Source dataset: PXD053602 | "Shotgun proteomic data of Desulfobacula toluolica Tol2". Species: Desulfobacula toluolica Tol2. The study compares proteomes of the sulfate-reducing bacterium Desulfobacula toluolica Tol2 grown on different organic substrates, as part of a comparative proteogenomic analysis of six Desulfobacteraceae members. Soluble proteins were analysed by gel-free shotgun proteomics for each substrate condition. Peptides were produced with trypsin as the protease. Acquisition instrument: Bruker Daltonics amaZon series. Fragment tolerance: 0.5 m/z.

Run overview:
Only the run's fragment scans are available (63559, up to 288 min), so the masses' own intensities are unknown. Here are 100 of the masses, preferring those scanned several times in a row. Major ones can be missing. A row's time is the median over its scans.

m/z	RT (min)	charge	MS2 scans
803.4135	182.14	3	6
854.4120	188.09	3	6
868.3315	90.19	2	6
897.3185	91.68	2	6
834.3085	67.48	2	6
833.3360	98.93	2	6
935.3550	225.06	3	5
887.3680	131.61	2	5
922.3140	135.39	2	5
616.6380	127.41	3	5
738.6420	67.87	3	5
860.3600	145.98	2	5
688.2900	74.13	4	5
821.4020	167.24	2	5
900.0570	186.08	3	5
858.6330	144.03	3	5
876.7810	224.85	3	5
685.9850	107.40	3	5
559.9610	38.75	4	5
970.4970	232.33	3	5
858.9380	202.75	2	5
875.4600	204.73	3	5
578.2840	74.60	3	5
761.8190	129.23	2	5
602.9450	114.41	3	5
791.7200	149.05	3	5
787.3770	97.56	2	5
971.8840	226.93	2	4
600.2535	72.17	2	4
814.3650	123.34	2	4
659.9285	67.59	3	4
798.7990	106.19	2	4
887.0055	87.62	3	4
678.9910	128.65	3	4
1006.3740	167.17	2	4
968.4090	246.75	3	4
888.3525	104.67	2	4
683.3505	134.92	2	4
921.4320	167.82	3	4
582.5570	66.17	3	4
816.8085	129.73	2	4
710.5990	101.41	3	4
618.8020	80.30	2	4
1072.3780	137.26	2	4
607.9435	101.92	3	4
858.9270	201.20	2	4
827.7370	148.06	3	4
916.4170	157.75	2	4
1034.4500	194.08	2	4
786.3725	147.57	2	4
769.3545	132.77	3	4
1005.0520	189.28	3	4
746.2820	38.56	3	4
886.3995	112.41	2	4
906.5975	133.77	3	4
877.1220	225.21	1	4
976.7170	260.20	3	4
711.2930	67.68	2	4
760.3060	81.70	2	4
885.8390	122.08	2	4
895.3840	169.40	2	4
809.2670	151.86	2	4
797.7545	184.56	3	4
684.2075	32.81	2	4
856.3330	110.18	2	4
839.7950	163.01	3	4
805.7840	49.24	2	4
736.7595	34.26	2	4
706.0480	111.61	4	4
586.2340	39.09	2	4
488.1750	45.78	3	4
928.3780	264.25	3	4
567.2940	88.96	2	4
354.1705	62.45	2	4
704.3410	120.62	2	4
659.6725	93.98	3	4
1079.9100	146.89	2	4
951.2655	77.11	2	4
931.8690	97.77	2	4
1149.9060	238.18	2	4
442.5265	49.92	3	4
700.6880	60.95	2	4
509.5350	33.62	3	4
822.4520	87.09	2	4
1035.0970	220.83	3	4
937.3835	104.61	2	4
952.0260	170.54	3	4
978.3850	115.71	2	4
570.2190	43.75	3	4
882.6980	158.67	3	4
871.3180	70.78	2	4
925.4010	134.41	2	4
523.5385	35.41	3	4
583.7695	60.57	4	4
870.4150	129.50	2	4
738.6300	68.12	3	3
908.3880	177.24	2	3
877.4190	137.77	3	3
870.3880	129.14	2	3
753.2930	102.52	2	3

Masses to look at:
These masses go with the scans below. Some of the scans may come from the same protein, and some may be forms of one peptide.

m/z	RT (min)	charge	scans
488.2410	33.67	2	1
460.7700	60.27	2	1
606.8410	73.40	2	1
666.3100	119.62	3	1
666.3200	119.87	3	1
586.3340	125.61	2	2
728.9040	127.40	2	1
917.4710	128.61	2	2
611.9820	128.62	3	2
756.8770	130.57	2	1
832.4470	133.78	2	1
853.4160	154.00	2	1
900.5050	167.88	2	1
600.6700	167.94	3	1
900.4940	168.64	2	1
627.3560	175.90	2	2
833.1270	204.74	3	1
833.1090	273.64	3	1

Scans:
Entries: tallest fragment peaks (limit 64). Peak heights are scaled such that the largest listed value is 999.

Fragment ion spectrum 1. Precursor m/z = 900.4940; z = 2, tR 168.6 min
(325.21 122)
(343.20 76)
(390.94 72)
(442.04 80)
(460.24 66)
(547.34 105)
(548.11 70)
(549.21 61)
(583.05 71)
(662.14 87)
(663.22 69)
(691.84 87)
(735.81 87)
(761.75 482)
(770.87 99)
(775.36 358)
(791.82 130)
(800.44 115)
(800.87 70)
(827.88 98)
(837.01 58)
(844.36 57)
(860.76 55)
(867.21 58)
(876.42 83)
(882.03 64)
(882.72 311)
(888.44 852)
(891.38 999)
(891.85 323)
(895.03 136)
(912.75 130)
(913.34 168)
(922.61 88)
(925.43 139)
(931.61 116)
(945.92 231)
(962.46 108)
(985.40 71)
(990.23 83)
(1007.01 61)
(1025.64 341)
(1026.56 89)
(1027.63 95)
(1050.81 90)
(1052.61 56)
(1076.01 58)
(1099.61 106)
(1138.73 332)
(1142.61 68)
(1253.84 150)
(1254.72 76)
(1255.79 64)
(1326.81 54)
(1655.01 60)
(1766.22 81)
Identified fragments: 460.24 y4, 912.75 y8, 1025.64 y9, 1138.73 y10, 1253.84 y11, 691.84 y12^2, 800.44 y14^2, 844.36 y15^2, 547.34 b5, 662.14 b6, 775.36 b7, 888.44 b8, 985.40 b9, 891.38 precursor-18^2, 1026.56 y9 13C, 1254.72 y11 13C
Ranked matches:
* ISSMKDLLPILEEIAK | 99%
Protein: Chaperonin GroEL (groL, K0NLE7)

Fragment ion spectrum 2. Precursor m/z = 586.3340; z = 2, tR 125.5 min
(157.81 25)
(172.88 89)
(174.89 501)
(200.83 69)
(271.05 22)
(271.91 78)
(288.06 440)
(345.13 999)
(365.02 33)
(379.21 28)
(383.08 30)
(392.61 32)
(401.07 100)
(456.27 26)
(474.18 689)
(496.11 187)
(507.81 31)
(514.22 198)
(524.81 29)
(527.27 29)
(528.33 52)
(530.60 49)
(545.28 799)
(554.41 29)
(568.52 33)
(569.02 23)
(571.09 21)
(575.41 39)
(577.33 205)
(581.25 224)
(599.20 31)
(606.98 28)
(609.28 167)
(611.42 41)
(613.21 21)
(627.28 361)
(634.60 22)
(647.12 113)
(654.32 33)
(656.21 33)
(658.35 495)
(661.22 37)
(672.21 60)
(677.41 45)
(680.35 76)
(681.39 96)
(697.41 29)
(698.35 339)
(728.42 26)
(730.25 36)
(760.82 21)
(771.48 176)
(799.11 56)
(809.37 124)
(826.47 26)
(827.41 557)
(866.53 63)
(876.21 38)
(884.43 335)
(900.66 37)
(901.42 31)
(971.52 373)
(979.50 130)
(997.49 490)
Identified fragments: 174.89 y1, 288.06 y2, 345.13 y3, 474.18 y4, 545.28 y5, 658.35 y6, 771.48 y7, 971.52 y9, 401.07 b4, 514.22 b5, 627.28 b6, 698.35 b7, 827.41 b8, 884.43 b9, 997.49 b10, 271.05 y2-17, 456.27 y4-18, 527.27 y5-18, 383.08 b4-18, 496.11 b5-18, 609.28 b6-18, 680.35 b7-18, 809.37 b8-18, 979.50 b10-18, 577.33 precursor-18^2
Ranked matches:
* SIAELIAEGIR | 99%
Protein: Predicted flavodoxin/nitric oxide synthase (TOL2_C17370, K0NJ48)

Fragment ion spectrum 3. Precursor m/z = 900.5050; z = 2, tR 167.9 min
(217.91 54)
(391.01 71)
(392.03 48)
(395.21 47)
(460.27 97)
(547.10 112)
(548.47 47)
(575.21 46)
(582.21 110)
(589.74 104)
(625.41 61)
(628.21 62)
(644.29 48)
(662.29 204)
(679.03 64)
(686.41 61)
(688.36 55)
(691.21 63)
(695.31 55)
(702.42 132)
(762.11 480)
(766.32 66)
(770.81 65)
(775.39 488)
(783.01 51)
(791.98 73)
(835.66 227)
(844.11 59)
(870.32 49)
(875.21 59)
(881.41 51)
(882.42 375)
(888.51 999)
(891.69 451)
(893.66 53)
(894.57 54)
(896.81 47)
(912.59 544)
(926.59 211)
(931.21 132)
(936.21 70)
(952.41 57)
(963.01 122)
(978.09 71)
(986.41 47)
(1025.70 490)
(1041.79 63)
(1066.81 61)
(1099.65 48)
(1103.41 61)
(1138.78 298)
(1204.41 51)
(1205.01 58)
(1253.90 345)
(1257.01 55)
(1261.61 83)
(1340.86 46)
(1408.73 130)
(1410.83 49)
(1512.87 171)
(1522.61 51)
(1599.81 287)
The same precursor as scan 1. Shared peaks include that scan's b7, b8, y4, y8, y9, y10, y11 and y15^2.
Identified fragments: 460.27 y4, 702.42 y6, 912.59 y8, 1025.70 y9, 1138.78 y10, 1253.90 y11, 1512.87 y13, 1599.81 y14, 844.11 y15^2, 662.29 b6, 775.39 b7, 888.51 b8, 1340.86 b12, 894.57 y8-18, 644.29 b6-18, 891.69 precursor-18^2
Ranked matches:
* ISSMKDLLPILEEIAK | 99%
Protein: Chaperonin GroEL (groL, K0NLE7)

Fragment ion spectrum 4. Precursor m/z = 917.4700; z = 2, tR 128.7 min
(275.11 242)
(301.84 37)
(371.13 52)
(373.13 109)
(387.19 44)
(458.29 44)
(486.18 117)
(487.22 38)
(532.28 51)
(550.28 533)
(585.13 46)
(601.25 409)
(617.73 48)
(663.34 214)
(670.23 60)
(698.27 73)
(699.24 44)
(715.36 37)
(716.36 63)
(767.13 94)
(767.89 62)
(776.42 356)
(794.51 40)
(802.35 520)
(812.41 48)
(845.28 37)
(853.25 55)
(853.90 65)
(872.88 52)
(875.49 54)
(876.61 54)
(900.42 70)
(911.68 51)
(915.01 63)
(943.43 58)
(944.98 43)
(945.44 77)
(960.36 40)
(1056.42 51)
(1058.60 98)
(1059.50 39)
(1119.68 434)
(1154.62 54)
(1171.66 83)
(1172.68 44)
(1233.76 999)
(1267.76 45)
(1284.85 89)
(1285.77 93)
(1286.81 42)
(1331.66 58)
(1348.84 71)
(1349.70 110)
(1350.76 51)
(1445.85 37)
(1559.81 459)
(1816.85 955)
Identified fragments: 275.11 y2, 550.28 y4, 663.34 y5, 776.42 y6, 875.49 y7, 1119.68 y9, 1233.76 y10, 1348.84 y11, 767.13 y13^2, 802.35 y14^2, 373.13 b4, 486.18 b5, 601.25 b6, 715.36 b7, 812.41 b8, 1058.60 b10, 1171.66 b11, 1284.85 b12, 1559.81 b14, 532.28 y4-18, 1331.66 y11-17, 698.27 b7-17, 794.51 b8-18, 1154.62 b11-17, 1267.76 b12-17, 458.29 a5, 487.22 b5 13C, 699.24 b7-17 13C, 1059.50 b10 13C, 1172.68 b11 13C
Ranked matches:
* MVAALDNPFVLIC[+57.0215]DKK | 99%
Protein: Chaperonin GroEL (groL, K0NLE7)

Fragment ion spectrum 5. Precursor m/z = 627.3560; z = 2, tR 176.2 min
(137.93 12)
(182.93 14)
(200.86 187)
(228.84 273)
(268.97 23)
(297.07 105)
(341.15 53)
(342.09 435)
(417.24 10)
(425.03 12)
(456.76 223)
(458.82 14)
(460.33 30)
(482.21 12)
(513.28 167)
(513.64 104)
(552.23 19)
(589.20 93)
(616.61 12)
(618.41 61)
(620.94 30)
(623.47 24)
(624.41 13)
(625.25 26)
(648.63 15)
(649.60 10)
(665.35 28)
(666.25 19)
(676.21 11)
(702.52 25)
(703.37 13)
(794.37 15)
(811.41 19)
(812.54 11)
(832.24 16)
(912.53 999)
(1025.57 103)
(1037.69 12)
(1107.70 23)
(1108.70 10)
Relative to scan 1, the neutral mass is about 546.28 Da lighter. Recurring here: scan 1's y4, y8 and y9. Shifted by that mass: scan 1's b7 to 228.84 (b2 here), b8 to 342.09 (b3 here).
Identified fragments: 460.33 y4, 589.20 y5, 702.52 y6, 912.53 y8, 456.76 y8^2, 1025.57 y9, 513.28 y9^2, 228.84 b2, 342.09 b3, 665.35 b6, 1107.70 b10, 200.86 a2 or y2-17, 618.41 precursor-18^2, 703.37 y6 13C, 1108.70 b10 13C
Ranked matches:
* DLLPILEEIAK | 99%
Protein: Chaperonin GroEL (groL, K0NLE7)

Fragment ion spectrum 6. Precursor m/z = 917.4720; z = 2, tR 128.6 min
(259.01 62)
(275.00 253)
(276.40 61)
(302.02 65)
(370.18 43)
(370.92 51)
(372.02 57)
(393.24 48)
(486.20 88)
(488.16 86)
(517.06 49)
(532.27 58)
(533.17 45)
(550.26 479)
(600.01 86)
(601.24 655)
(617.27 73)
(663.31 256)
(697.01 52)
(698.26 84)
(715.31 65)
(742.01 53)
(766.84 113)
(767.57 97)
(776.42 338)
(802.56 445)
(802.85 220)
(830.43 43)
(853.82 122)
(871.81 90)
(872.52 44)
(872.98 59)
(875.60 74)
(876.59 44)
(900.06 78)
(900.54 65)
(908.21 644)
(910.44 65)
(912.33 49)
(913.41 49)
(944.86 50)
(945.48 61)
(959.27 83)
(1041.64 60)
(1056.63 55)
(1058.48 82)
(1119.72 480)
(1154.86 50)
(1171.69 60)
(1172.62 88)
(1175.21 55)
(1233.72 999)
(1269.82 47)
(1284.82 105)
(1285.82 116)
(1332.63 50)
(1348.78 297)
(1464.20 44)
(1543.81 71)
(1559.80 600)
Same precursor as scan 4 and at about the same time. Recurring here: that scan's y5, y6, y7, y9, y10, y11, y13^2 and y14^2.
Identified fragments: 275.00 y2, 550.26 y4, 663.31 y5, 776.42 y6, 875.60 y7, 1119.72 y9, 1233.72 y10, 617.27 y10^2, 1348.78 y11, 766.84 y13^2, 802.56 y14^2, 302.02 b3, 486.20 b5, 601.24 b6, 715.31 b7, 959.27 b9, 1058.48 b10, 1171.69 b11, 1284.82 b12, 1559.80 b14, 532.27 y4-18, 698.26 b7-17, 1041.64 b10-17, 908.21 precursor-18^2, 876.59 y7 13C
Ranked matches:
* MVAALDNPFVLIC[+57.0215]DKK | 99%
Protein: Chaperonin GroEL (groL, K0NLE7)

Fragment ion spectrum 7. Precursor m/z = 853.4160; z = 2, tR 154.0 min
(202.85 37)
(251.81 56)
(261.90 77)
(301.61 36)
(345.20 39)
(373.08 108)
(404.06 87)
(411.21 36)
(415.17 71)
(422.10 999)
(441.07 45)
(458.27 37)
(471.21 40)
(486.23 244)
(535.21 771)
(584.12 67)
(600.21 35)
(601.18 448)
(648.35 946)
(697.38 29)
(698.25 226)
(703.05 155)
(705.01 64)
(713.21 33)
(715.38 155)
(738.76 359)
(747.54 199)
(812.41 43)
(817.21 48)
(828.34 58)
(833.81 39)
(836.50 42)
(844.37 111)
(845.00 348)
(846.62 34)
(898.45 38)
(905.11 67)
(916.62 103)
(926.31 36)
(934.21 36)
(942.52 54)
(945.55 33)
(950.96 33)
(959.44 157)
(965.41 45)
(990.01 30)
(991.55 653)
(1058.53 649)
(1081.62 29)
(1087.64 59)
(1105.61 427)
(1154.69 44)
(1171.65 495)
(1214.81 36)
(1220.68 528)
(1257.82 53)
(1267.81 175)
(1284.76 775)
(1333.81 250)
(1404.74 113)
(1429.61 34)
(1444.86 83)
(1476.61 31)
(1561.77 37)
Compared with scan 4, this peptide measures about 128.11 Da lighter. Shared peaks include that scan's b4, b5, b6, b7, b8, b10, b11 and b12. Shifted by that mass: that scan's y4 to 422.10 (y3 here), y5 to 535.21 (y4 here), y6 to 648.35 (y5 here), y7 to 747.54 (y6 here), y9 to 991.55 (y8 here).
Identified fragments: 422.10 y3, 535.21 y4, 648.35 y5, 747.54 y6, 991.55 y8, 1105.61 y9, 1220.68 y10, 1333.81 y11, 1404.74 y12, 703.05 y12^2, 738.76 y13^2, 373.08 b4, 486.23 b5, 601.18 b6, 715.38 b7, 812.41 b8, 959.44 b9, 1058.53 b10, 1171.65 b11, 1284.76 b12, 1444.86 b13, 1087.64 y9-18, 697.38 b7-18, 698.25 b7-17, 942.52 b9-17, 1154.69 b11-17, 1267.81 b12-17, 345.20 a4, 458.27 a5, 844.37 precursor-18^2
Ranked matches:
* MVAALDNPFVLIC[+57.0215]DK | 99%
Protein: Chaperonin GroEL (groL, K0NLE7)

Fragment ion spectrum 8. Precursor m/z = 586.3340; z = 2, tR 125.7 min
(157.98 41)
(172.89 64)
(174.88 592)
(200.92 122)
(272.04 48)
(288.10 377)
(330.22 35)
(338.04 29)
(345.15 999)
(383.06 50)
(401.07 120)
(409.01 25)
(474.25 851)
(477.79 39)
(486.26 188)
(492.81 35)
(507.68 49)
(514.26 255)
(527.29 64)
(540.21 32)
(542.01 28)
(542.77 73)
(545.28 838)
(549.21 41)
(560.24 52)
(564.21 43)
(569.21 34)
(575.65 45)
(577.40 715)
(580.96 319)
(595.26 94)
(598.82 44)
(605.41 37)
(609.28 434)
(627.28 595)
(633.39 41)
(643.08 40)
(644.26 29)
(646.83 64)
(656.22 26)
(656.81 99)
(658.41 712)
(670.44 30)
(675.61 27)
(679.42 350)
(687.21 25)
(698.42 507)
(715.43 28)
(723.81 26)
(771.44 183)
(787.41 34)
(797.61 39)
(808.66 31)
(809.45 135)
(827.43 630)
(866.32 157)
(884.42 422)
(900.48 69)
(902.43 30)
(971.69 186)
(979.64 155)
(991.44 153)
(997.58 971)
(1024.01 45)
Same precursor as scan 2 and at about the same time. The peaks in common include scan 2's b10, y2, y3, y4, y5, y6, y7 and y9.
Identified fragments: 288.10 y2, 345.15 y3, 474.25 y4, 545.28 y5, 658.41 y6, 771.44 y7, 900.48 y8, 971.69 y9, 542.77 y10^2, 200.92 b2, 272.04 b3, 401.07 b4, 514.26 b5, 627.28 b6, 698.42 b7, 827.43 b8, 884.42 b9, 997.58 b10, 157.98 y1-17, 527.29 y5-18, 809.45 b8-18, 866.32 b9-18, 979.64 b10-18, 486.26 y9^2 or a5, 577.40 precursor-18^2
Ranked matches:
* SIAELIAEGIR | 99%
Protein: Predicted flavodoxin/nitric oxide synthase (TOL2_C17370, K0NJ48)

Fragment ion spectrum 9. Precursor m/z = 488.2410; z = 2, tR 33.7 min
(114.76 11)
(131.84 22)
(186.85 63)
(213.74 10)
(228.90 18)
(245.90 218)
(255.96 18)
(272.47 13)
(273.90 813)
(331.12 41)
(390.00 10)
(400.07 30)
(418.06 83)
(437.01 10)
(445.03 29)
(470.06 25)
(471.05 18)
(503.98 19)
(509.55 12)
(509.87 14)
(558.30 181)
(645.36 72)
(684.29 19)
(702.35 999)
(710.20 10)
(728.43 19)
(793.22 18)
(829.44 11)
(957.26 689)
Identified fragments: 558.30 y5, 645.36 y6, 702.35 y7, 445.03 y8^2, 331.12 b3, 418.06 b4, 400.07 b4-18
Ranked matches:
* SWGSPNVTK | 95%
Protein: Chaperonin GroEL (groL, K0NLE7)

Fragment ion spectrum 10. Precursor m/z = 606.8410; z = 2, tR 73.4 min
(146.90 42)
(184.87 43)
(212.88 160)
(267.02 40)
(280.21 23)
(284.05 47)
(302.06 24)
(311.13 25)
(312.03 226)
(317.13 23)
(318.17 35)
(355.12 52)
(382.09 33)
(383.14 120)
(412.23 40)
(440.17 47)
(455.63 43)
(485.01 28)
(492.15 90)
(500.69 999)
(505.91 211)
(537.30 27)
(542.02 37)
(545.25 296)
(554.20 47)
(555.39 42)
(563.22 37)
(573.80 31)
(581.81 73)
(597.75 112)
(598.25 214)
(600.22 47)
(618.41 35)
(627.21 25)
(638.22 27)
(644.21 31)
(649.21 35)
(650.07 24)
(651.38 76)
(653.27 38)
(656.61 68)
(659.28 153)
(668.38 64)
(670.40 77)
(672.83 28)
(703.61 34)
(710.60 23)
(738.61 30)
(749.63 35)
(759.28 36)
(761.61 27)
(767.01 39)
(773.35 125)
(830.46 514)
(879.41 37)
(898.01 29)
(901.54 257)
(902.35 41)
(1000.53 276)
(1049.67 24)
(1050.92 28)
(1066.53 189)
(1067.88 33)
Identified fragments: 317.13 y3, 545.25 y5, 659.28 y6, 773.35 y7, 830.46 y8, 901.54 y9, 1000.53 y10, 500.69 y10^2, 212.88 b2, 312.03 b3, 383.14 b4, 440.17 b5, 554.20 b6, 668.38 b7, 1066.53 b11, 537.30 b6-17, 651.38 b7-17, 879.41 b9-17, 284.05 a3, 355.12 a4, 412.23 a5, 597.75 precursor-18^2, 902.35 y9 13C
Ranked matches:
* LVVAGNNPMGIK | 99%
Protein: Chaperonin GroEL (groL, K0NLE7)

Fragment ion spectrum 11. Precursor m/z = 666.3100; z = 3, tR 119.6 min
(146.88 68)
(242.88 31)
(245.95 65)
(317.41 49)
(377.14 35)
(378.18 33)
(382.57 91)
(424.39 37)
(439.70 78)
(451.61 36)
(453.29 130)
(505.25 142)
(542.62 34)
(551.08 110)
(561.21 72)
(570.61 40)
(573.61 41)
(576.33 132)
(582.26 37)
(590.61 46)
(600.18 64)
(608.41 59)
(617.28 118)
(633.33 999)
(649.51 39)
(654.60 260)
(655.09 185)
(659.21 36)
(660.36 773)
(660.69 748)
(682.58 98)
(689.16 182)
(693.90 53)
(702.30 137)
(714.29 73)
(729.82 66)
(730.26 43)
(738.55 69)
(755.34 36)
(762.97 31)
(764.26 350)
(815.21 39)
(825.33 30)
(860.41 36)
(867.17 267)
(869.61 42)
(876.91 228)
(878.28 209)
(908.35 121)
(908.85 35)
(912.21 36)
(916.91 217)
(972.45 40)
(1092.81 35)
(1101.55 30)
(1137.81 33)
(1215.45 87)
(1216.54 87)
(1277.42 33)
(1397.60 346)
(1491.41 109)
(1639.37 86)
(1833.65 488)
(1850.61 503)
Identified fragments: 146.88 y1, 245.95 y2, 377.14 y3, 505.25 y4, 576.33 y5, 633.33 y6, 317.41 y6^2, 764.26 y7, 382.57 y7^2, 878.28 y8, 439.70 y8^2, 1397.60 y12, 600.18 b5, 617.28 b10^2, 682.58 b11^2, 1850.61 b16, 453.29 b4-18, 582.26 b5-18, 825.33 b7-18, 972.45 b8-18, 1101.55 b9-18, 551.08 b9-18^2, 1215.45 b10-18, 608.41 b10-18^2, 702.30 b12-18^2, 916.91 b16-18^2, 660.36 precursor-18^3
Ranked matches:
* EIDLEDKFENMGAQMVK | 99%
Protein: Chaperonin GroEL (groL, K0NLE7)

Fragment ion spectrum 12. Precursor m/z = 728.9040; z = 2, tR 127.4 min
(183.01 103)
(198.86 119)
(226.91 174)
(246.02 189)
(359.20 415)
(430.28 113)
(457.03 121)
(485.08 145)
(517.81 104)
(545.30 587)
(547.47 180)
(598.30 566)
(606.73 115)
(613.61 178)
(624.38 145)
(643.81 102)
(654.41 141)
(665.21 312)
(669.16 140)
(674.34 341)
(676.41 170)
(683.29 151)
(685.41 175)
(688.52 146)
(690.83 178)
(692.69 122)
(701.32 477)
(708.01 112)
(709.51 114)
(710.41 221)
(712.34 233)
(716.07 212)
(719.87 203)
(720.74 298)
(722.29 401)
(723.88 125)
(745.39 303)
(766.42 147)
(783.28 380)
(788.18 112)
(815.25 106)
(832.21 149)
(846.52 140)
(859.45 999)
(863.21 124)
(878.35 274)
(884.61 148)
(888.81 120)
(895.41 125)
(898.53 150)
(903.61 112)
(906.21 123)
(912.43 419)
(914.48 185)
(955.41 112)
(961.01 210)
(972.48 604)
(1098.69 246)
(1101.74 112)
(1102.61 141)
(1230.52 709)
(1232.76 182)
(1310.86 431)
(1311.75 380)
Identified fragments: 246.02 y2, 359.20 y3, 545.30 y4, 674.34 y5, 745.39 y6, 859.45 y7, 430.28 y7^2, 972.48 y8, 1230.52 y10, 485.08 b4, 598.30 b5, 712.34 b6, 783.28 b7, 912.43 b8, 766.42 b7-17, 895.41 b8-17, 719.87 precursor-18^2
Ranked matches:
* IIEEINAEWLVK | 99%
Protein: DctP3: TRAP dicarboxylate transporter periplasmic binding protein (dctP3, K0NCX9)

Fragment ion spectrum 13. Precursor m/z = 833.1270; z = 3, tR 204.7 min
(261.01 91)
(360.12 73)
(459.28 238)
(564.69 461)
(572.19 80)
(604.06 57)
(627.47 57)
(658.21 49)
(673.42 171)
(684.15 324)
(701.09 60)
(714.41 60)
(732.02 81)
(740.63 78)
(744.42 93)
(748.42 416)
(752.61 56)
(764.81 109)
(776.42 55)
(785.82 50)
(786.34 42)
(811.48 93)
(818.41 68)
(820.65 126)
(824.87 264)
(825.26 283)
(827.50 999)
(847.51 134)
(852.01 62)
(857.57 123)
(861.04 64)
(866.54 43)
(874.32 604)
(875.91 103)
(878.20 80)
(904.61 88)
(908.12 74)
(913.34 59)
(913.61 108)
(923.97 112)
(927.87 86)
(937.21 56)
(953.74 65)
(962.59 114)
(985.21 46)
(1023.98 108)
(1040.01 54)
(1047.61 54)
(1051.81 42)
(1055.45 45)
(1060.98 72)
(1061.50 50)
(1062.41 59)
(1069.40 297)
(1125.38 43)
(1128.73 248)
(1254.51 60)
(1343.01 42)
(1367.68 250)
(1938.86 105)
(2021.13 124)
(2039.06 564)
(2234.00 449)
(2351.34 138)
Identified fragments: 261.01 y2, 360.12 y3, 459.28 y4, 673.42 y6, 744.42 y7, 857.57 y8, 2039.06 b20, 1069.40 b21^2, 2351.34 b23, 776.42 b15-18^2, 2021.13 b20-18, 820.65 y16-18^2 or b16^2, 827.50 precursor-18^3
Ranked matches:
* TGKPLMIVAEDVEGEALATLVVNK | 90%
Protein: Chaperonin GroEL (groL, K0NLE7)

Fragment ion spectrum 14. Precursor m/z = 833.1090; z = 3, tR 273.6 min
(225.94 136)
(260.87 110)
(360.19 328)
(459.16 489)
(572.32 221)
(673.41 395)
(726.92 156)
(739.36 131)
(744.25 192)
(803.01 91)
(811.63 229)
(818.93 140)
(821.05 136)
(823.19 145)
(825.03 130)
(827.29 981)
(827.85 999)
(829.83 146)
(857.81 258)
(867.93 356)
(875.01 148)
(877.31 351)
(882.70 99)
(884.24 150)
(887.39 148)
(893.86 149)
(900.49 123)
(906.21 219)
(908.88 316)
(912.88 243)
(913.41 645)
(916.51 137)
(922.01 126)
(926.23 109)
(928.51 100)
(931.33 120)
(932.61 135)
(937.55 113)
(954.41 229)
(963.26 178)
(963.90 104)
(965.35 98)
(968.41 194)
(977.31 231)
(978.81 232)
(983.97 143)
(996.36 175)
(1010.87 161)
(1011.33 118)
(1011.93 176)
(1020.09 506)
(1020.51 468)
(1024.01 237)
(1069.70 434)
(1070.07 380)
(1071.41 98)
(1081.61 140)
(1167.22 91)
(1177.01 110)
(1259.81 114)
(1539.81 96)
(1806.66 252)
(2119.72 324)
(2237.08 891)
The same precursor as scan 13, but 69 min later. The peaks in common include that scan's b21^2, y2, y3, y4, y6 and y7.
Identified fragments: 260.87 y2, 360.19 y3, 459.16 y4, 572.32 y5, 673.41 y6, 744.25 y7, 928.51 y9, 829.83 y16^2, 821.05 b16^2, 877.31 b17^2, 913.41 b18^2, 963.26 b19^2, 1020.09 b20^2, 1069.70 b21^2, 2237.08 b22, 954.41 b19-18^2, 1167.22 b23-18^2, 827.29 precursor-18^3
Ranked matches:
* TGKPLMIVAEDVEGEALATLVVNK | 90%
Protein: Chaperonin GroEL (groL, K0NLE7)

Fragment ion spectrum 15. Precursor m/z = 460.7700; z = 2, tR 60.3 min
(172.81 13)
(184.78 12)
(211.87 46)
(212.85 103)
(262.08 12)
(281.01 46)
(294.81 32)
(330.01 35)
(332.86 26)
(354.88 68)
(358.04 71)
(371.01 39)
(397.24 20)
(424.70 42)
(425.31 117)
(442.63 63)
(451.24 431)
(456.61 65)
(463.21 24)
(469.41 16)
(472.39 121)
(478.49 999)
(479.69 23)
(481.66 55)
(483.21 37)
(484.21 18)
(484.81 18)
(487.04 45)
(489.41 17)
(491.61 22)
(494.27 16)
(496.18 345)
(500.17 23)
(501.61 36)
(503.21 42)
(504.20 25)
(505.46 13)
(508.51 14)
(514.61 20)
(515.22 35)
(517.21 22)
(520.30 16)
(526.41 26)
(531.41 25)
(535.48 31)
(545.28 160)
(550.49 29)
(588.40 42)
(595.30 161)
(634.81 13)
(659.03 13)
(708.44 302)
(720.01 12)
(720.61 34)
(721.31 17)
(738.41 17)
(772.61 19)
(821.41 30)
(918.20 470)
Identified fragments: 496.18 y4, 595.30 y5, 708.44 y6, 354.88 y6^2, 821.41 y7, 425.31 b4, 588.40 b5
Ranked matches:
* VLIVYASR | 90%
Protein: Predicted flavodoxin/nitric oxide synthase (TOL2_C17370, K0NJ48)

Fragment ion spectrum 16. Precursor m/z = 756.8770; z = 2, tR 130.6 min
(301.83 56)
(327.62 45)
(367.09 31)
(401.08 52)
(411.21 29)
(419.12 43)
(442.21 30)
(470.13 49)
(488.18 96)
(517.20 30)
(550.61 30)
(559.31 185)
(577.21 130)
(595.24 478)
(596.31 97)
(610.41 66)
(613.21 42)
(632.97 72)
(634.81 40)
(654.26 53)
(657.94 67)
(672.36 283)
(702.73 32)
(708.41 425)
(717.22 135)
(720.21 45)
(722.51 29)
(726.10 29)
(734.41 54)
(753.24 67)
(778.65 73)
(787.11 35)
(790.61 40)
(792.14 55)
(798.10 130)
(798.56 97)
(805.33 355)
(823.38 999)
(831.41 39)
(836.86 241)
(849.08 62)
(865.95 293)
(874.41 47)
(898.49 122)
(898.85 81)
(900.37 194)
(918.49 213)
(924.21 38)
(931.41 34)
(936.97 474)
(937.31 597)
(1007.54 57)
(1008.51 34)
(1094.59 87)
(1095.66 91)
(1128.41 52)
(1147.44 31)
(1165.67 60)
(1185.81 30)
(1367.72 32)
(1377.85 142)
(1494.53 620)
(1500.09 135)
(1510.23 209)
Identified fragments: 367.09 y3, 595.24 y5, 708.41 y6, 823.38 y7, 1007.54 y9, 1094.59 y10, 1165.67 y11, 632.97 y12^2, 419.12 b4, 577.21 b6, 805.33 b8, 918.49 b9, 401.08 b4-18, 488.18 b5-18, 559.31 b6-18, 672.36 b7-18, 900.37 b9-18, 596.31 y5 13C, 1008.51 y9 13C
Ranked matches:
* FTVASAIDLPMGYK | 99%
Protein: DctP3: TRAP dicarboxylate transporter periplasmic binding protein (dctP3, K0NCX9)

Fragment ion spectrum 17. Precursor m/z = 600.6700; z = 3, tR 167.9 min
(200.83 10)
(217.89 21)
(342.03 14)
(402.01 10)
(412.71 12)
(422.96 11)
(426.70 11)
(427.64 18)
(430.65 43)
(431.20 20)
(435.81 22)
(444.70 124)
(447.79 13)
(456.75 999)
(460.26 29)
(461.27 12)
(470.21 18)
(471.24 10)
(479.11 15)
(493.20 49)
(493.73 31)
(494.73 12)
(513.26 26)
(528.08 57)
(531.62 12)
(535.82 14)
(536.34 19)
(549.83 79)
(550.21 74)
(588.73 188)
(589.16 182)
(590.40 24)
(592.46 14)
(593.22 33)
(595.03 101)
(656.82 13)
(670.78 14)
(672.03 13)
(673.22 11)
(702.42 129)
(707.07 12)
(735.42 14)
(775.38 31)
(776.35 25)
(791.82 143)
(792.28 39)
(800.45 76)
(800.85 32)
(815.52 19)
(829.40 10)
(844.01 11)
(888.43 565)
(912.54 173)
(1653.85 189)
Same neutral mass as scan 3, at another charge and at about the same time. Recurring here: that scan's b7, b8, y4, y6 and y8.
Identified fragments: 460.26 y4, 589.16 y5, 702.42 y6, 912.54 y8, 456.75 y8^2, 513.26 y9^2, 800.45 y14^2, 775.38 b7, 888.43 b8, 444.70 b8^2, 493.20 b9^2, 549.83 b10^2, 1653.85 b15, 435.81 b8-18^2, 595.03 precursor-18^3, 461.27 y4 13C
Ranked matches:
* ISSMKDLLPILEEIAK | 99%
Protein: Chaperonin GroEL (groL, K0NLE7)

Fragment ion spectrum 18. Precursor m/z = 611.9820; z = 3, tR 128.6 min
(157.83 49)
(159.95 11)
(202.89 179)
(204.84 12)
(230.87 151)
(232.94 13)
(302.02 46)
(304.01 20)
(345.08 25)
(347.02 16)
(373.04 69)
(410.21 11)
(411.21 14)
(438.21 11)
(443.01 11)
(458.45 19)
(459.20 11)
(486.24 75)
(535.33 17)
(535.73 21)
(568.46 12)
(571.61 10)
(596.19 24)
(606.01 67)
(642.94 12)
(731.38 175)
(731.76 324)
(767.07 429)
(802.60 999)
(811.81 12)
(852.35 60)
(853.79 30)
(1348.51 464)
The same neutral mass as scan 4, at another charge and at about the same time. The peaks in common include that scan's b5, y11, y13^2 and y14^2.
Identified fragments: 1348.51 y11, 731.76 y12^2, 767.07 y13^2, 802.60 y14^2, 852.35 y15^2, 230.87 b2, 302.02 b3, 486.24 b5, 202.89 a2, 345.08 a4, 606.01 precursor-18^3
Ranked matches:
* MVAALDNPFVLIC[+57.0215]DKK | 90%
Protein: Chaperonin GroEL (groL, K0NLE7)

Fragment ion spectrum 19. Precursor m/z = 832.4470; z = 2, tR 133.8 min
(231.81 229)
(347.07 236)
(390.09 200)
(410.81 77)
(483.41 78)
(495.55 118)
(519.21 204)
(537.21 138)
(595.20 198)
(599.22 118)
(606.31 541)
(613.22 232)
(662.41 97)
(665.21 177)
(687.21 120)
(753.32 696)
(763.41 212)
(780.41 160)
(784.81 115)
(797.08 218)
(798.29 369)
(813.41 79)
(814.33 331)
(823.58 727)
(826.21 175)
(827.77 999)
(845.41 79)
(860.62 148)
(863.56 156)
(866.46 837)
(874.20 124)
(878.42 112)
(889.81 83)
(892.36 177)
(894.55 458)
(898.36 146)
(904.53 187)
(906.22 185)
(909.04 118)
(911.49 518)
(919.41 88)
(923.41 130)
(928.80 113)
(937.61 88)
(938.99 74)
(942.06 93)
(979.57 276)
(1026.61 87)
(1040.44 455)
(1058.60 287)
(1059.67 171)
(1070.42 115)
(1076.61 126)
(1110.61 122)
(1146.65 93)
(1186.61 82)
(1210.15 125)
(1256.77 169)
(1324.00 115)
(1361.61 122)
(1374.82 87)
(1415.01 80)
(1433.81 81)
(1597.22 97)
Identified fragments: 390.09 y4, 519.21 y5, 606.31 y6, 753.32 y7, 866.46 y8, 979.57 y9, 662.41 y12^2, 798.29 b8, 911.49 b9, 1058.60 b10, 1361.61 b13, 780.41 b8-18, 894.55 b9-17, 823.58 precursor-18^2, 1059.67 b10 13C
Ranked matches:
* GGLLNETLLFSESAGR | 99%
Protein: Phosphoribosylformylglycinamidine synthase subunit PurL (purL, K0NFT1)

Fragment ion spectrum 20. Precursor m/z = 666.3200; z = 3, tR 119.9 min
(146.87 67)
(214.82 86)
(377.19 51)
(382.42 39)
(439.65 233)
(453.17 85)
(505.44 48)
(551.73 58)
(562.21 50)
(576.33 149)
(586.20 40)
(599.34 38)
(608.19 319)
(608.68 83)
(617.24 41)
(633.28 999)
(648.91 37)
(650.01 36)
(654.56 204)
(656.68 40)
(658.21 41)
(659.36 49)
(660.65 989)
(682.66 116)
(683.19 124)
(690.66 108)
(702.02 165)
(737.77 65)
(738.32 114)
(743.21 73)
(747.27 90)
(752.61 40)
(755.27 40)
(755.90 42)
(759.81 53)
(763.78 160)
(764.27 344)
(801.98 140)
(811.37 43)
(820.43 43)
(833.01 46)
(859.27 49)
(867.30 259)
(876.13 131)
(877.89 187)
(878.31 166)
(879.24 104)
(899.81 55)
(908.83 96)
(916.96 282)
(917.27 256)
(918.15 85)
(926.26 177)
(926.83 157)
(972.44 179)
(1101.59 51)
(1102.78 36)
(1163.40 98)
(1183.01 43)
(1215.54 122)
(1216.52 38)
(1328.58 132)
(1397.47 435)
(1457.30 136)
The same precursor as scan 11 and at about the same time. Shared peaks include that scan's b10^2, y3, y5, y6, y7, y8, y8^2 and y12.
Identified fragments: 377.19 y3, 576.33 y5, 633.28 y6, 764.27 y7, 878.31 y8, 439.65 y8^2, 1397.47 y12, 763.78 y13^2, 820.43 y14^2, 877.89 y15^2, 617.24 b10^2, 683.19 b11^2, 876.13 b15^2, 453.17 b4-18, 972.44 b8-18, 1215.54 b10-18, 608.19 b10-18^2, 737.77 b13-18^2, 801.98 b14-18^2, 867.30 b15-18^2, 916.96 b16-18^2, 747.27 y7-17 or b13^2, 660.65 precursor-18^3, 879.24 y8 13C, 1216.52 b10-18 13C
Ranked matches:
* EIDLEDKFENMGAQMVK | 99%
Protein: Chaperonin GroEL (groL, K0NLE7)

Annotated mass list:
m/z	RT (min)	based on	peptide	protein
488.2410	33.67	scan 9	SWGSPNVTK	groL
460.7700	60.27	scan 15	VLIVYASR	Predicted flavodoxin/nitric oxide synthase (K0NJ48)
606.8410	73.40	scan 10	LVVAGNNPMGIK	groL
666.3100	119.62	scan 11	EIDLEDKFENMGAQMVK	groL
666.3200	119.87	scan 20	EIDLEDKFENMGAQMVK	groL
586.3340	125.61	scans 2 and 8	SIAELIAEGIR	Predicted flavodoxin/nitric oxide synthase (K0NJ48)
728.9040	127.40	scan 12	IIEEINAEWLVK	dctP3
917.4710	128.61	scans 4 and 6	MVAALDNPFVLIC[+57.0215]DKK	groL
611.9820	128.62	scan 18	MVAALDNPFVLIC[+57.0215]DKK	groL
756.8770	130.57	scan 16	FTVASAIDLPMGYK	dctP3
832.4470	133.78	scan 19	GGLLNETLLFSESAGR	purL
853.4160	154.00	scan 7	MVAALDNPFVLIC[+57.0215]DK	groL
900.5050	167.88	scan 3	ISSMKDLLPILEEIAK	groL
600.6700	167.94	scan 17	ISSMKDLLPILEEIAK	groL
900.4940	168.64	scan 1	ISSMKDLLPILEEIAK	groL
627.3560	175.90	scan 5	DLLPILEEIAK	groL
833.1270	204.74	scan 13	TGKPLMIVAEDVEGEALATLVVNK	groL
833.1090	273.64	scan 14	TGKPLMIVAEDVEGEALATLVVNK	groL

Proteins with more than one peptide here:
- Scans 1, 3, 4, 5, 6, 7, 9, 10, 11, 13, 14, 17, 18 and 20: 8 peptides of Chaperonin GroEL (groL, K0NLE7). These scans cover residues 42-50, 58-74, 105-116 and 210-265 of its 550 residues.
- Scans 2, 8 and 15: 2 peptides of Predicted flavodoxin/nitric oxide synthase (TOL2_C17370, K0NJ48). These scans cover residues 4-11 and 17-27 of its 143 residues.
- Scans 12 and 16: 2 peptides of DctP3: TRAP dicarboxylate transporter periplasmic binding protein (dctP3, K0NCX9). These scans cover residues 98-111 and 253-264 of its 331 residues.